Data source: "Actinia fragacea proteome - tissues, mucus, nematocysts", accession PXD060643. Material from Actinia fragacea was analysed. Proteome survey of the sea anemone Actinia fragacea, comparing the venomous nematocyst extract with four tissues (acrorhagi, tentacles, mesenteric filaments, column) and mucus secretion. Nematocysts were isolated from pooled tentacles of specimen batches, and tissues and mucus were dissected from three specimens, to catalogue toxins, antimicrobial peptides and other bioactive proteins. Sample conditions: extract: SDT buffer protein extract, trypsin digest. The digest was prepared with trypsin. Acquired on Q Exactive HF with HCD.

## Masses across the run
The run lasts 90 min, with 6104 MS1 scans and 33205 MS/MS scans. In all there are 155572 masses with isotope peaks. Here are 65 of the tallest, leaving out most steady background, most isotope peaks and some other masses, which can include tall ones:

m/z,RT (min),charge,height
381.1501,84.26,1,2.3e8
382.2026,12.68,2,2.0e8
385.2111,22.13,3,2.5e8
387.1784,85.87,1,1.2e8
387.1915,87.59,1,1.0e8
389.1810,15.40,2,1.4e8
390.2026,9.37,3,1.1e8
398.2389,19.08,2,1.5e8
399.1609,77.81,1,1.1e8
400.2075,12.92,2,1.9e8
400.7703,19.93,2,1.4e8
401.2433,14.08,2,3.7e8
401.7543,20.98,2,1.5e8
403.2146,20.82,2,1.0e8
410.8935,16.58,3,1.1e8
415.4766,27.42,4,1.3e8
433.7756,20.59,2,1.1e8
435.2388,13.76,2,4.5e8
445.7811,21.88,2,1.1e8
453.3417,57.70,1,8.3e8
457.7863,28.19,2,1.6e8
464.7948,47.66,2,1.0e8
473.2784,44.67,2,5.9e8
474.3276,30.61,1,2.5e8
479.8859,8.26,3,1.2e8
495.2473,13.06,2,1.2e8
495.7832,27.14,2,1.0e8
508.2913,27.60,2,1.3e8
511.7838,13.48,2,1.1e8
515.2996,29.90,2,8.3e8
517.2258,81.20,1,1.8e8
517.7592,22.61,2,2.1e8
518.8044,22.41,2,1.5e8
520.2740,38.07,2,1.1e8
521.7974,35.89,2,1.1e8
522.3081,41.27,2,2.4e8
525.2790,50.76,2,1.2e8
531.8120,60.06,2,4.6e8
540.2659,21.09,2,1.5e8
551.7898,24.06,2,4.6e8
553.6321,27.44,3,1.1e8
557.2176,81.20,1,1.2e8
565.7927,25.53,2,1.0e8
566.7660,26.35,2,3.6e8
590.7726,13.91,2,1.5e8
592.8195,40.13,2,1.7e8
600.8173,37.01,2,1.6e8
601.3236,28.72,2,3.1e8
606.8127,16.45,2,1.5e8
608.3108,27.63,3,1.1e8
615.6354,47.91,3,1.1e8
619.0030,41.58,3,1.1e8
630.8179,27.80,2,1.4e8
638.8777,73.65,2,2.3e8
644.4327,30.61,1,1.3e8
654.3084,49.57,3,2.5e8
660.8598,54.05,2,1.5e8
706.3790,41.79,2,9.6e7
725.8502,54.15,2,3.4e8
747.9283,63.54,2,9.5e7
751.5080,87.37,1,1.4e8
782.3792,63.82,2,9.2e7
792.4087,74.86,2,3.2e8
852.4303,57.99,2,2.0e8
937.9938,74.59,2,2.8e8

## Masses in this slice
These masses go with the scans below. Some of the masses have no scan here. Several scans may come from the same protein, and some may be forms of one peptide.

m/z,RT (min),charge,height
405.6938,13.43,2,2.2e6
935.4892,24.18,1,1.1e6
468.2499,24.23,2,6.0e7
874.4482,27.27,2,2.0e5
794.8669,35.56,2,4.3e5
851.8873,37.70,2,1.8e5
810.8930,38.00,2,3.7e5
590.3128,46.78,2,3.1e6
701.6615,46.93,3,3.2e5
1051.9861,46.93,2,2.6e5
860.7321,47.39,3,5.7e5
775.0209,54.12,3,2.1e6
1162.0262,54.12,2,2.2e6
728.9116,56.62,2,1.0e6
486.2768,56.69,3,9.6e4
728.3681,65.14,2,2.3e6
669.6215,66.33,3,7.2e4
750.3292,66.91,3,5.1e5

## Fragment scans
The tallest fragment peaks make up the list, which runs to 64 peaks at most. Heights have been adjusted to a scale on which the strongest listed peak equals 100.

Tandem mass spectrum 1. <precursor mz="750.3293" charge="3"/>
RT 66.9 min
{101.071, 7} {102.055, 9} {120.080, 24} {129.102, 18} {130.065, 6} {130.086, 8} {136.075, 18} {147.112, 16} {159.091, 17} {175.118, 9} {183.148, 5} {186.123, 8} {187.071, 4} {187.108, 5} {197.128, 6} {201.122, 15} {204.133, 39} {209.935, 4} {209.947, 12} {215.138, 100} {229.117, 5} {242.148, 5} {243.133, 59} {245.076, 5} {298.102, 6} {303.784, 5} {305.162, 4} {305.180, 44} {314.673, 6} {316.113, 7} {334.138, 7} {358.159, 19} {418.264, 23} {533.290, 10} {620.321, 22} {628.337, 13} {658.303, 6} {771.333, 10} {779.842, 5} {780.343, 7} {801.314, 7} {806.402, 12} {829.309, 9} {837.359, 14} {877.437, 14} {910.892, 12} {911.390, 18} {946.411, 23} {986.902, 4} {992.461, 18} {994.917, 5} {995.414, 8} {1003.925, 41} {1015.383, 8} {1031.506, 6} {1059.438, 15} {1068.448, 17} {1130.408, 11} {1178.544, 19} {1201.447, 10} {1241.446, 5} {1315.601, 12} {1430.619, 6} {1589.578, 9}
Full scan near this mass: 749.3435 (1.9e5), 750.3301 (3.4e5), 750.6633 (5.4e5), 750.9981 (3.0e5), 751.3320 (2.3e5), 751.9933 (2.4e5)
Ion assignments: 147.112 y1, 204.133 y2, 305.180 y3, 418.264 y4, 533.290 y5, 620.321 y6, 806.402 y7, 877.437 y8, 992.461 y9, 1178.544 y10, 1315.601 y11, 658.303 y11²⁺, 1430.619 y12, 779.842 y13²⁺, 837.359 y14²⁺, 910.892 y15²⁺, 946.411 y16²⁺, 1003.925 y17²⁺, 1068.448 y18²⁺, 243.133 b2, 358.159 b3, 129.102 y1-H2O, 130.086 y1-NH3, 186.123 y2-H2O, 187.108 y2-NH3, 201.122 y4-NH3²⁺, 771.333 y13-NH3²⁺, 994.917 y17-H2O²⁺, 995.414 y17-NH3²⁺, 1059.438 y18-H2O²⁺, 215.138 a2, 187.071 int. DA, 229.117 int. DL, 245.076 int. ED, 298.102 int. EDA-H2O, 316.113 int. EDA, 334.138 int. DAF, 101.071 immonium Q, 102.055 immonium E, 120.080 immonium F, 159.091 immonium W, 780.343 y13²⁺ 13C, 911.390 y15²⁺ 13C
Interpretation: IEDAFDQDHWDAWSDLTGK - 0.99

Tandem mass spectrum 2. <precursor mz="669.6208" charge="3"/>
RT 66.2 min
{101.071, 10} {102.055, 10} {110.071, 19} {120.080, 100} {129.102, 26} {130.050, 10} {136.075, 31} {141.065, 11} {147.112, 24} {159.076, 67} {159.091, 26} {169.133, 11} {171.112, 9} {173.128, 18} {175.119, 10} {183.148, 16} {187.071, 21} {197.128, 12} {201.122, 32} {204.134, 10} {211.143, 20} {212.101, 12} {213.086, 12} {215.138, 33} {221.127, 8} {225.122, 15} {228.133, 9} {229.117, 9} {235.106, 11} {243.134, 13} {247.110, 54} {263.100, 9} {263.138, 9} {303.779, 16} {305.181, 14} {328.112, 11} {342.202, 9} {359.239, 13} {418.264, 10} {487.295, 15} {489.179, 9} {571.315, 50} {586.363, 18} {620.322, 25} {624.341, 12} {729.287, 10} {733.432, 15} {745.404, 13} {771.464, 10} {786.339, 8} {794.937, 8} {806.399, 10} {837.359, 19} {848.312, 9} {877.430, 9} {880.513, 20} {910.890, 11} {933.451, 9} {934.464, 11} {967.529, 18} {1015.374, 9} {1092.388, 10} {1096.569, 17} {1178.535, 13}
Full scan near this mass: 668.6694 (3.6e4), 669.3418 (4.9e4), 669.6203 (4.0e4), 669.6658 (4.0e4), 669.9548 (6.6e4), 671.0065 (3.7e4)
Relative to scan 1, the neutral mass is about 242.13 Da lighter. Recurring here: that scan's y3, y4, y6, y7, y8, y10, y14²⁺ and y15²⁺.
Ion assignments: 147.112 y1, 204.134 y2, 305.181 y3, 418.264 y4, 620.322 y6, 806.399 y7, 877.430 y8, 1178.535 y10, 837.359 y14²⁺, 910.890 y15²⁺, 187.071 b2, 1015.374 b8, 129.102 y1-H2O, 201.122 y4-NH3²⁺, 159.076 a2, 101.071 immonium Q, 110.071 immonium H, 120.080 immonium F, 159.091 immonium W
Interpretation: DAFDQDHWDAWSDLTGK - 0.99

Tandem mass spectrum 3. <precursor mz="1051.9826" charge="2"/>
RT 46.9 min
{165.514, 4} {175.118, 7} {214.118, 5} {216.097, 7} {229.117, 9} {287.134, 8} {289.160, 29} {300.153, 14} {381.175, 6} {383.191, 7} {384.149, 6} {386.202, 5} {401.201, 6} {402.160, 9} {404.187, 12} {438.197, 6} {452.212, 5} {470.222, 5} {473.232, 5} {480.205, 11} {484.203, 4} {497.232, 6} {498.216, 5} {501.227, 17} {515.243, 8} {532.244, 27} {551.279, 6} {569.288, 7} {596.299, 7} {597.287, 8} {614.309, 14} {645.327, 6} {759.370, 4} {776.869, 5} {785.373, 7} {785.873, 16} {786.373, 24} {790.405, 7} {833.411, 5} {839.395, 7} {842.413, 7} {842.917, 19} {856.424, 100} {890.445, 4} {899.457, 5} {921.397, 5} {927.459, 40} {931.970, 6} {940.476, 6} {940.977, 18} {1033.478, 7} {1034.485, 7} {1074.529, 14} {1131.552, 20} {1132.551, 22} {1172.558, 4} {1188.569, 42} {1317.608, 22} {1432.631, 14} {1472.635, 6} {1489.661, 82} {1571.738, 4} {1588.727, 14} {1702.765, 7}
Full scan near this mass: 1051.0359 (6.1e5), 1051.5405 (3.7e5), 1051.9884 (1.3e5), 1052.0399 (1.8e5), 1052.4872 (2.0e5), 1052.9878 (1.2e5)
Ion assignments: 175.118 y1, 289.160 y2, 404.187 y3, 532.244 y4, 645.327 y5, 759.370 y6, 856.424 y7, 927.459 y8, 1074.529 y9, 1131.552 y10, 1188.569 y11, 1317.608 y12, 1432.631 y13, 1489.661 y14, 1588.727 y15, 1702.765 y16, 229.117 b2, 300.153 b3, 401.201 b4, 515.243 b5, 614.309 b6, 1571.738 b16, 839.395 y7-NH3, 1472.635 y14-NH3, 383.191 b4-H2O, 497.232 b5-H2O, 498.216 b5-NH3, 596.299 b6-H2O, 597.287 b6-NH3, 214.118 int. NV, 216.097 int. TN, 287.134 int. ATN, 386.202 int. ATNV, 402.160 int. DATN, 1132.551 y10 13C
Interpretation: IDATNVGDEGGFAPNIQDNR - 0.99

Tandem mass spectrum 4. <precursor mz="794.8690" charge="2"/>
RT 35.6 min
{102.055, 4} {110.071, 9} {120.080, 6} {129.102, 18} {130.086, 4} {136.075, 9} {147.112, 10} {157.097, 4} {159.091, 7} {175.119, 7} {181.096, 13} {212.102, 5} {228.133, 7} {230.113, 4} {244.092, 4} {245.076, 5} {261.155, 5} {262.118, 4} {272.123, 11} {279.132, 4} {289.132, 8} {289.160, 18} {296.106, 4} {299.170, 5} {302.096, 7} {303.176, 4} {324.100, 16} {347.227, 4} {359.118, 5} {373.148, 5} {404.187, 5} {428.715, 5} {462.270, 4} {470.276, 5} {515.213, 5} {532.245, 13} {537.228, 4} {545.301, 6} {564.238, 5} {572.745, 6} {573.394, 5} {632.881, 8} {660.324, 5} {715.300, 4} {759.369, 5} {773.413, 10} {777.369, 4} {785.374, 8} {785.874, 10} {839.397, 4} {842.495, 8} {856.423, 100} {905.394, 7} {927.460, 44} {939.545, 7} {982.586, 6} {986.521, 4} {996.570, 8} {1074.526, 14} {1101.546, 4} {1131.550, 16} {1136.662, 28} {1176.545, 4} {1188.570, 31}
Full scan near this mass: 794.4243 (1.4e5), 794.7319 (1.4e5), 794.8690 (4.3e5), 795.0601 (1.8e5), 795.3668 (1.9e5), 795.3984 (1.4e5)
Against scan 3, this peptide measures about 514.23 Da lighter. The peaks in common include scan 3's y3, y4, y6, y7, y8, y9, y10 and y11.
Ion assignments: 175.119 y1, 289.160 y2, 404.187 y3, 532.245 y4, 759.369 y6, 856.423 y7, 428.715 y7²⁺, 927.460 y8, 1074.526 y9, 1131.550 y10, 1188.570 y11, 157.097 b2, 272.123 b3, 515.213 b6, 839.397 y7-NH3, 715.300 b8-H2O, 129.102 a2, 212.102 int. PN, 228.133 int. NI, 244.092 int. QD, 245.076 int. DE, 262.118 int. GGF, 302.096 int. GDE, 359.118 int. GDEG, 102.055 immonium E, 120.080 immonium F
Interpretation: VGDEGGFAPNIQDNR - 0.99

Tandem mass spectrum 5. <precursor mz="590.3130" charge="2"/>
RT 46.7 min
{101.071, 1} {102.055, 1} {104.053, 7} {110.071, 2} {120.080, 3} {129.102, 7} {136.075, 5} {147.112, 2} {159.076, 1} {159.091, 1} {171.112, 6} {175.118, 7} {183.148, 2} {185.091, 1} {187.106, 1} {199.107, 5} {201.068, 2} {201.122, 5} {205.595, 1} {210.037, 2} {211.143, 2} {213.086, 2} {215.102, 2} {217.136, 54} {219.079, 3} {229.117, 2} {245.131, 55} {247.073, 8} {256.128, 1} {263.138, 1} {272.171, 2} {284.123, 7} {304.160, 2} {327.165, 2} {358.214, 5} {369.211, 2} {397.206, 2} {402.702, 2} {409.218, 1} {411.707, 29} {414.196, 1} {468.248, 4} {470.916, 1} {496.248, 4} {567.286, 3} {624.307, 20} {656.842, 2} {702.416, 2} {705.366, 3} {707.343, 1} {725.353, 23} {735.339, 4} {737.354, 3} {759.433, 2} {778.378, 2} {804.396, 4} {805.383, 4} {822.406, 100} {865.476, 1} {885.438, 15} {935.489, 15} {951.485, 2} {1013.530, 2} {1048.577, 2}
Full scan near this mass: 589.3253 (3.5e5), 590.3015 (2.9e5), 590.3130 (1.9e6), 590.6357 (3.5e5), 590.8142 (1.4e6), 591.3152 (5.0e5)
Ion assignments: 175.118 y1, 409.218 y3, 496.248 y4, 567.286 y5, 624.307 y6, 725.353 y7, 822.406 y8, 411.707 y8²⁺, 935.489 y9, 468.248 y9²⁺, 1048.577 y10, 245.131 b2, 358.214 b3, 707.343 y7-H2O, 804.396 y8-H2O, 805.383 y8-NH3, 402.702 y8-H2O²⁺, 217.136 a2, 159.076 int. TG, 171.112 int. PT-CO, 183.148 int. LP-CO, 199.107 int. PT, 211.143 int. LP, 256.128 int. PTG, 327.165 int. PTGA, 369.211 int. LPTG, 414.196 int. PTGAS, 104.053 immonium M, 120.080 immonium F
Interpretation: MLLPTGASSFR - 0.99

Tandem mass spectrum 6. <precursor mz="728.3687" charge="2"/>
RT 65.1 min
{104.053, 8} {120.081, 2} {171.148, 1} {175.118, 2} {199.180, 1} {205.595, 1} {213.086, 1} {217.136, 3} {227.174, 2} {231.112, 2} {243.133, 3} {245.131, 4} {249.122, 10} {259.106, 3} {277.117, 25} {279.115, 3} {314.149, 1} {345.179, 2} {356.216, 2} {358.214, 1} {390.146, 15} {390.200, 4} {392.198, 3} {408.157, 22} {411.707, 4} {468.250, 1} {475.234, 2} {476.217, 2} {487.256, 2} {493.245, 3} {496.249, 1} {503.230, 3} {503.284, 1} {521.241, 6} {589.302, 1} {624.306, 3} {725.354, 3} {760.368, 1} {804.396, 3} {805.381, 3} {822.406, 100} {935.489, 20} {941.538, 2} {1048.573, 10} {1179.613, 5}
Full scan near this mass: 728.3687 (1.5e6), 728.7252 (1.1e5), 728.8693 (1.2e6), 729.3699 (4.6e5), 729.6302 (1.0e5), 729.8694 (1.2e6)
Compared with scan 5, the neutral mass is about 276.11 Da heavier. Shared peaks include scan 5's y4, y6, y7, y8, y8²⁺, y9, y9²⁺ and y10. Moved by the same mass: scan 5's b2 to 521.241 (b4 here).
Ion assignments: 175.118 y1, 496.249 y4, 624.306 y6, 725.354 y7, 822.406 y8, 411.707 y8²⁺, 935.489 y9, 468.250 y9²⁺, 1048.573 y10, 1179.613 y11, 277.117 b2, 408.157 b3, 521.241 b4, 804.396 y8-H2O, 805.381 y8-NH3, 259.106 b2-H2O, 390.146 b3-H2O, 503.230 b4-H2O, 249.122 a2, 493.245 a4, 199.180 int. LL-CO, 217.136 int. ML-CO, 227.174 int. LL, 245.131 int. ML, 279.115 int. FM, 358.214 int. MLL, 392.198 int. FML, 104.053 immonium M, 120.081 immonium F
Interpretation: EFMLLPTGASSFR - 0.99

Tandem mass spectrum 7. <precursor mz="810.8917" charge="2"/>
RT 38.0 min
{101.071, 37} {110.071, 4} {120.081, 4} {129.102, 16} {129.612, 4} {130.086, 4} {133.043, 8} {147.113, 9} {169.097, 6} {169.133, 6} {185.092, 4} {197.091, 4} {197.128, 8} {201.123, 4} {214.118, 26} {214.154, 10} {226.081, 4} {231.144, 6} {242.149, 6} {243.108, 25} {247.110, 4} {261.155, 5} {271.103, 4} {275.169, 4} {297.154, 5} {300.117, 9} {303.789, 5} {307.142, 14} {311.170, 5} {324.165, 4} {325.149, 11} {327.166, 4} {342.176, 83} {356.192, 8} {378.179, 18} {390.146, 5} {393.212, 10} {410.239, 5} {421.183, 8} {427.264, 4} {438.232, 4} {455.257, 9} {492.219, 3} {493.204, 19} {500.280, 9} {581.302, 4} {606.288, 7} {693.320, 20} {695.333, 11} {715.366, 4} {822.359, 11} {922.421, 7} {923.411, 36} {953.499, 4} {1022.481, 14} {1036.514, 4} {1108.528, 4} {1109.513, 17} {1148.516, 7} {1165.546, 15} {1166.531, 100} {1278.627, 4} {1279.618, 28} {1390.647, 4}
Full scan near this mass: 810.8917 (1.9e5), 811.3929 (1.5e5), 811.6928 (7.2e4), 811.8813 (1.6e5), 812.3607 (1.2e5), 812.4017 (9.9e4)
Ion assignments: 147.113 y1, 307.142 y2, 378.179 y3, 493.204 y4, 606.288 y5, 693.320 y6, 822.359 y7, 923.411 y8, 1022.481 y9, 1109.513 y10, 1166.531 y11, 1279.618 y12, 214.118 b2, 342.176 b3, 455.257 b4, 129.102 y1-H2O, 130.086 y1-NH3, 1148.516 y11-H2O, 1390.647 y13-NH3, 695.333 y13-H2O²⁺, 197.091 b2-NH3, 324.165 b3-H2O, 325.149 b3-NH3, 438.232 b4-NH3, 581.302 b6-H2O, 427.264 a4, 201.123 int. VT, 214.154 int. QI-CO, 242.149 int. QI, 243.108 int. NQ, 356.192 int. NQI, 101.071 immonium Q, 133.043 immonium C(cam)
Interpretation: VNQIGSVTESIN[Deamidated]AC[Carbamidomethyl]K - 0.90

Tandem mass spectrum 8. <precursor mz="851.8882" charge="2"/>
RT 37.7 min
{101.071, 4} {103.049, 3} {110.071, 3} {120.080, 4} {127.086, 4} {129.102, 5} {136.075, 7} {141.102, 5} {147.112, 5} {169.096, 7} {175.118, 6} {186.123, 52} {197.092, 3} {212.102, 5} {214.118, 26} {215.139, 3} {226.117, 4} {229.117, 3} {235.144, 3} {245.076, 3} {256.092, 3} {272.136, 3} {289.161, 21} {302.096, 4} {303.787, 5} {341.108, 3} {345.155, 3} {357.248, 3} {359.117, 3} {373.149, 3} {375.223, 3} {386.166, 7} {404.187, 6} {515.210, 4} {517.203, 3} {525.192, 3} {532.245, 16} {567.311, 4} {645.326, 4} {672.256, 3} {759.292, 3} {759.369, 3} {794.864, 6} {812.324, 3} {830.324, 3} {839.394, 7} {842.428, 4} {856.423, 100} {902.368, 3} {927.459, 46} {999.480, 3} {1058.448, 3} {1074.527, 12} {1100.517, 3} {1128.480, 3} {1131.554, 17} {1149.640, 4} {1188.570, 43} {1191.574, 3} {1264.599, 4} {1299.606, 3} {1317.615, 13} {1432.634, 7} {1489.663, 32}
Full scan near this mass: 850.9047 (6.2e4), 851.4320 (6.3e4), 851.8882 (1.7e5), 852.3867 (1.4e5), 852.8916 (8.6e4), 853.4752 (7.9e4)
Relative to scan 4, this peptide measures about 114.04 Da heavier. Shared peaks include scan 4's y3, y4, y6, y7, y8, y9, y10 and y11. Moved by the same mass: that scan's b3 to 386.166 (b4 here).
Ion assignments: 175.118 y1, 289.161 y2, 404.187 y3, 532.245 y4, 645.326 y5, 759.369 y6, 856.423 y7, 927.459 y8, 1074.527 y9, 1131.554 y10, 1188.570 y11, 1317.615 y12, 1432.634 y13, 1489.663 y14, 794.864 y15²⁺, 214.118 b2, 386.166 b4, 515.210 b5, 1058.448 b11, 272.136 y2-NH3, 839.394 y7-NH3, 197.092 b2-NH3, 759.292 b8-NH3, 830.324 b9-NH3, 186.123 a2, 141.102 int. AP-CO, 169.096 int. AP, 212.102 int. PN, 245.076 int. DE, 302.096 int. GDE, 359.117 int. GDEG, 101.071 immonium Q, 120.080 immonium F
Interpretation: NVGDEGGFAPNIQDNR - 0.99

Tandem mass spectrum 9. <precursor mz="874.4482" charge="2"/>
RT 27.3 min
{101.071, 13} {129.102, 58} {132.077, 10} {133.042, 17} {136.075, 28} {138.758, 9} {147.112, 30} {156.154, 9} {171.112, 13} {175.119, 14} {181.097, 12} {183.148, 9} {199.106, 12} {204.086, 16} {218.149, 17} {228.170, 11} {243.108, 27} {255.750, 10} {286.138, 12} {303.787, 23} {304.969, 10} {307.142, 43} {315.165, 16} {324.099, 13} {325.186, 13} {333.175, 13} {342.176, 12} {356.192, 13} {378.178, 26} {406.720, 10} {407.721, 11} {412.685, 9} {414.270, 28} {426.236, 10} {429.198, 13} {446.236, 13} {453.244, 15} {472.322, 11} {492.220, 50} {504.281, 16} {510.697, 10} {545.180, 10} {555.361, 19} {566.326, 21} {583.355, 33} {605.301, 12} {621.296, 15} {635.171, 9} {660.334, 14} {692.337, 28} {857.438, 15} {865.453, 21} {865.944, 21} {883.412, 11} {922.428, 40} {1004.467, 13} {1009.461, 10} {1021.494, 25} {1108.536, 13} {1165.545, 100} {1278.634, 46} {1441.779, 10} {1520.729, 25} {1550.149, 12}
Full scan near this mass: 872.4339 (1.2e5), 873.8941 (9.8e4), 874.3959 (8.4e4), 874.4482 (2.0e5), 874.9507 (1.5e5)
Compared with scan 7, the neutral mass is about 127.11 Da heavier. Recurring here: that scan's y1, y2 and y3.
Ion assignments: 147.112 y1, 307.142 y2, 378.178 y3, 492.220 y4, 605.301 y5, 692.337 y6, 922.428 y8, 1021.494 y9, 1108.536 y10, 1165.545 y11, 1278.634 y12, 1520.729 y14, 228.170 b2, 583.355 b5, 129.102 y1-H2O, 1004.467 y9-NH3, 325.186 b3-NH3, 453.244 b4-NH3, 566.326 b5-NH3, 555.361 a5, 865.453 precursor-H2O²⁺, 865.944 precursor-NH3²⁺, 171.112 int. IG, 243.108 int. NQ, 315.165 int. SIN, 342.176 int. VNQ, 356.192 int. NQI, 101.071 immonium Q, 133.042 immonium C(cam)
Interpretation: KVNQIGSVTESINAC[Carbamidomethyl]K - 0.99

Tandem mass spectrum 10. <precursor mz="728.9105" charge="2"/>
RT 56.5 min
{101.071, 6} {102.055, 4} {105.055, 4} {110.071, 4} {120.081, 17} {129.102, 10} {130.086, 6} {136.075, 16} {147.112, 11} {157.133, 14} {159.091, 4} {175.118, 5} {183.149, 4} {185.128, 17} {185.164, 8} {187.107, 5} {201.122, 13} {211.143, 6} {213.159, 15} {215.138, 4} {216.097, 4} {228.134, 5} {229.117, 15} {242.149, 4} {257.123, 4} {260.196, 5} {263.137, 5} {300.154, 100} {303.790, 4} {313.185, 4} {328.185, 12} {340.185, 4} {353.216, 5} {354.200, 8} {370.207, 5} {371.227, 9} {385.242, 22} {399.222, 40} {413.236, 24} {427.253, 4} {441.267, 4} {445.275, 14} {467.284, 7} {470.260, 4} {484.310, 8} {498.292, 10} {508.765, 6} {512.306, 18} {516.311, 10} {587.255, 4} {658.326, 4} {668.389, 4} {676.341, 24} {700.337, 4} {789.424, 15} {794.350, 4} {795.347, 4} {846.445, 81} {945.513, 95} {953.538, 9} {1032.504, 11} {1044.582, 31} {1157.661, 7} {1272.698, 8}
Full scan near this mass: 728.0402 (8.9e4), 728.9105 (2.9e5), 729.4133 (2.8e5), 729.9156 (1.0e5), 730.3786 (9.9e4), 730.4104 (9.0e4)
Ion assignments: 147.112 y1, 260.196 y2, 445.275 y4, 516.311 y5, 676.341 y6, 789.424 y7, 846.445 y8, 945.513 y9, 1044.582 y10, 1157.661 y11, 1272.698 y12, 185.128 b2, 300.154 b3, 413.236 b4, 512.306 b5, 668.389 b7, 129.102 y1-H2O, 130.086 y1-NH3, 371.227 y3-NH3, 157.133 a2, 385.242 a4, 484.310 a5, 185.164 int. LV-CO, 201.122 int. DL-CO, 213.159 int. LV, 229.117 int. DL, 242.149 int. QI, 257.123 int. AGQ, 328.185 int. DLV, 370.207 int. AGQI, 399.222 int. ADLV, 427.253 int. DLVV, 101.071 immonium Q
Interpretation: IADLVVGLC[Carbamidomethyl]AGQIK - 0.99

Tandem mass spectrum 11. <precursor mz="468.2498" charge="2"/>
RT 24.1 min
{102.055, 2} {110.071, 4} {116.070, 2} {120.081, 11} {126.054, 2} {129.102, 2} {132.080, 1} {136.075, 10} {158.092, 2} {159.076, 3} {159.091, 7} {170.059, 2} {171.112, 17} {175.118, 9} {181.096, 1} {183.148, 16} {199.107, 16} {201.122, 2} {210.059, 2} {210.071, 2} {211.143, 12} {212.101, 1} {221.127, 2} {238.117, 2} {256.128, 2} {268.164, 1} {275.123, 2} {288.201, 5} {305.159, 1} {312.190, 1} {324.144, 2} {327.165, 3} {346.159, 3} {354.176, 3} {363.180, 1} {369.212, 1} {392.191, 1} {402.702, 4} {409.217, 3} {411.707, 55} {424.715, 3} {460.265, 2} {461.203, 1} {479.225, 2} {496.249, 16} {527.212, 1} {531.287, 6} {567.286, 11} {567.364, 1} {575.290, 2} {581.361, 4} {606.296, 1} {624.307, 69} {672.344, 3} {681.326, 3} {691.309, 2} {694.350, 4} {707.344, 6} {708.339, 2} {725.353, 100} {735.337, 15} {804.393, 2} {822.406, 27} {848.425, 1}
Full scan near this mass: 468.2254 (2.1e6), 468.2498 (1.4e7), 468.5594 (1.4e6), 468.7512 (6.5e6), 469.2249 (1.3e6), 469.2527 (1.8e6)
Relative to scan 5, the neutral mass is about 244.13 Da lighter. Recurring here: that scan's y1, y3, y4, y5, y6, y7, y8 and y8²⁺.
Ion assignments: 175.118 y1, 409.217 y3, 496.249 y4, 567.286 y5, 624.307 y6, 725.353 y7, 363.180 y7²⁺, 822.406 y8, 411.707 y8²⁺, 211.143 b2, 312.190 b3, 369.212 b4, 158.092 y1-NH3, 305.159 y2-NH3, 392.191 y3-NH3, 479.225 y4-NH3, 606.296 y6-H2O, 707.344 y7-H2O, 354.176 y7-H2O²⁺, 804.393 y8-H2O, 402.702 y8-H2O²⁺, 183.148 a2, 159.076 int. TG, 171.112 int. PT-CO, 181.096 int. PT-H2O, 199.107 int. PT, 238.117 int. PTG-H2O, 256.128 int. PTG, 327.165 int. PTGA, 120.081 immonium F
Interpretation: LPTGASSFR - 0.99

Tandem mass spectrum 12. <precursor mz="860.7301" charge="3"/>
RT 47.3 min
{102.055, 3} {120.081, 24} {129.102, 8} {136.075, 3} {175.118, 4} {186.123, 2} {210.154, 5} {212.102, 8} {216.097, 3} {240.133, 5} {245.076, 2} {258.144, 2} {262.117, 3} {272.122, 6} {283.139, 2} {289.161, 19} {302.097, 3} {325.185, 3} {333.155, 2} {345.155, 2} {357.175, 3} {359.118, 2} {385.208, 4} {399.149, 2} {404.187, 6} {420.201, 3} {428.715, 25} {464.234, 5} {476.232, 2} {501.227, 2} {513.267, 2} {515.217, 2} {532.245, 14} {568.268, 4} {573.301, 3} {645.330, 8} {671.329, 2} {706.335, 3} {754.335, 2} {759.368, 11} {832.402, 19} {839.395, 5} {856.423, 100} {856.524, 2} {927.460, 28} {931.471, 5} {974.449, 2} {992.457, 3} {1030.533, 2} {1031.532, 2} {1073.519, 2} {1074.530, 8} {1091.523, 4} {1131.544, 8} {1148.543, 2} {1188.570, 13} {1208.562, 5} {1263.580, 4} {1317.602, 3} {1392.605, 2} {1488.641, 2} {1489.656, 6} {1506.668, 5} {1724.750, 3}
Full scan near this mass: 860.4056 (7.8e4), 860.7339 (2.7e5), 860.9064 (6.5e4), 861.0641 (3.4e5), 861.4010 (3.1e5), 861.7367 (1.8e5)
Compared with scan 3, this peptide measures about 477.22 Da heavier. The peaks in common include that scan's y6, y7, y8, y9, y10, y11, y12 and y14. Shifted by that mass: that scan's b2 to 706.335 (b6 here), b5 to 992.457 (b9 here), b6 to 1091.523 (b10 here).
Ion assignments: 175.118 y1, 289.161 y2, 404.187 y3, 532.245 y4, 645.330 y5, 759.368 y6, 856.423 y7, 428.715 y7²⁺, 927.460 y8, 464.234 y8²⁺, 1074.530 y9, 1131.544 y10, 1188.570 y11, 1317.602 y12, 1489.656 y14, 258.144 b2, 706.335 b6, 992.457 b9, 1091.523 b10, 1148.543 b11, 1263.580 b12, 1392.605 b13, 1506.668 b15, 1724.750 b17, 515.217 y4-NH3, 839.395 y7-NH3, 420.201 y7-NH3²⁺, 240.133 b2-H2O, 573.301 b5-H2O, 345.155 b6-NH3²⁺, 974.449 b9-H2O, 1073.519 b10-H2O, 1488.641 b15-H2O, 102.055 a1, 212.102 int. PN, 216.097 int. TN, 245.076 int. DE, 262.117 int. GGF, 272.122 int. VGD, 283.139 int. APN, 302.097 int. GDE, 325.185 int. PNI, 333.155 int. GGFA, 357.175 int. IQD, 359.118 int. GDEG, 568.268 int. PNIQD, 120.081 immonium F, 136.075 immonium Y
Interpretation: EKYGIDATNVGDEGGFAPNIQDNR - 0.90

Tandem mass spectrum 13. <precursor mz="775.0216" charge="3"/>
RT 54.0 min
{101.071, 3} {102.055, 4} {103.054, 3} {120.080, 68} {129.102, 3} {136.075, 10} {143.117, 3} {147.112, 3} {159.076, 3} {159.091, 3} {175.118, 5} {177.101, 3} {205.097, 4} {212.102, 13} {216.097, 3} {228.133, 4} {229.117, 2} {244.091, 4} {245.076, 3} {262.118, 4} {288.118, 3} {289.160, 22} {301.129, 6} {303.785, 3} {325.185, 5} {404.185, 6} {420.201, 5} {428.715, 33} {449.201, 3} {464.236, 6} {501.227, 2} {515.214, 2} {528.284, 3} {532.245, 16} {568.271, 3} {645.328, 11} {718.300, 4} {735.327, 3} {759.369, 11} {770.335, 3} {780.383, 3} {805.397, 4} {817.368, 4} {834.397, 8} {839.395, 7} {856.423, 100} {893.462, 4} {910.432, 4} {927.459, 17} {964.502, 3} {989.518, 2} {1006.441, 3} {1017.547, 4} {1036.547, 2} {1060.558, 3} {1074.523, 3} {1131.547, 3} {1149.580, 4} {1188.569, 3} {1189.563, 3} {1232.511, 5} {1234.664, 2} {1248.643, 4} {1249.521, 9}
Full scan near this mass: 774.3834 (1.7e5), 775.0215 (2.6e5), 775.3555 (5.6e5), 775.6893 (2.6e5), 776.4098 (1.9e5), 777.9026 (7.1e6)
Relative to scan 3, the neutral mass is about 220.09 Da heavier. Shared peaks include scan 3's y4, y5, y6, y7, y8, y9, y10 and y11. Shifted by that mass: that scan's b2 to 449.201 (b4 here), b5 to 735.327 (b7 here), b6 to 834.397 (b8 here).
Ion assignments: 175.118 y1, 289.160 y2, 404.185 y3, 532.245 y4, 645.328 y5, 759.369 y6, 856.423 y7, 428.715 y7²⁺, 927.459 y8, 464.236 y8²⁺, 1074.523 y9, 1131.547 y10, 1188.569 y11, 449.201 b4, 735.327 b7, 834.397 b8, 1006.441 b10, 1249.521 b13, 515.214 y4-NH3, 839.395 y7-NH3, 420.201 y7-NH3²⁺, 910.432 y8-NH3, 718.300 b7-NH3, 817.368 b8-NH3, 1232.511 b13-NH3, 177.101 int. GF-CO, 205.097 int. GF, 212.102 int. PN, 216.097 int. TN, 228.133 int. NI, 229.117 int. ID, 244.091 int. QD, 245.076 int. DE, 262.118 int. GGF, 288.118 int. DAT, 325.185 int. PNI, 568.271 int. PNIQD, 101.071 immonium Q, 102.055 immonium E, 120.080 immonium F, 136.075 immonium Y, 1189.563 y11 13C
Interpretation: YGIDATNVGDEGGFAPNIQDNR - 0.99

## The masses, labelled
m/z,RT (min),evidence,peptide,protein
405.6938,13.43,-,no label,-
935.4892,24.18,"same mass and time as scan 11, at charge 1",LPTGASSFR,Enolase (A0A6P8I1G4)
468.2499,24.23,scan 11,LPTGASSFR,Enolase (A0A6P8I1G4)
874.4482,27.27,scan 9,KVNQIGSVTESINAC[Carbamidomethyl]K,Enolase (A0A6P8I1G4)
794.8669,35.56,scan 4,VGDEGGFAPNIQDNR,Enolase (A0A6P8I1G4)
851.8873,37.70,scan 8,NVGDEGGFAPNIQDNR,Enolase (A0A6P8I1G4)
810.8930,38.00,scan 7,VNQIGSVTESIN[Deamidated]AC[Carbamidomethyl]K,Enolase (A0A6P8I1G4)
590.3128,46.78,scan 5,MLLPTGASSFR,Enolase (A0A6P8I1G4)
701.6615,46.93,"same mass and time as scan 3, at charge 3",IDATNVGDEGGFAPNIQDNR,Enolase (A0A6P8I1G4)
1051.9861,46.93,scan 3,IDATNVGDEGGFAPNIQDNR,Enolase (A0A6P8I1G4)
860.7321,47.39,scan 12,EKYGIDATNVGDEGGFAPNIQDNR,Enolase (A0A6P8I1G4)
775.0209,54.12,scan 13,YGIDATNVGDEGGFAPNIQDNR,Enolase (A0A6P8I1G4)
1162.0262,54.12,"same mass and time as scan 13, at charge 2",YGIDATNVGDEGGFAPNIQDNR,Enolase (A0A6P8I1G4)
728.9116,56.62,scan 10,IADLVVGLC[Carbamidomethyl]AGQIK,Enolase (A0A6P8I1G4)
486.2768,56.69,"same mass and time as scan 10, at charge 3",IADLVVGLC[Carbamidomethyl]AGQIK,Enolase (A0A6P8I1G4)
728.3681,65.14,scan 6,EFMLLPTGASSFR,Enolase (A0A6P8I1G4)
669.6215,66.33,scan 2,DAFDQDHWDAWSDLTGK,Enolase (A0A6P8I1G4)
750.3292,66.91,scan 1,IEDAFDQDHWDAWSDLTGK,Enolase (A0A6P8I1G4)

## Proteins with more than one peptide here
- Scans 1, 2, 3, 4, 5, 6, 7, 8, 9, 10, 11, 12 and 13: 13 peptides of Enolase (LOC116297526, A0A6P8I1G4, Actinia tenebrosa). These scans cover residues 213-225, 244-267, 339-357, 390-405 and 428-441 of its 480 residues.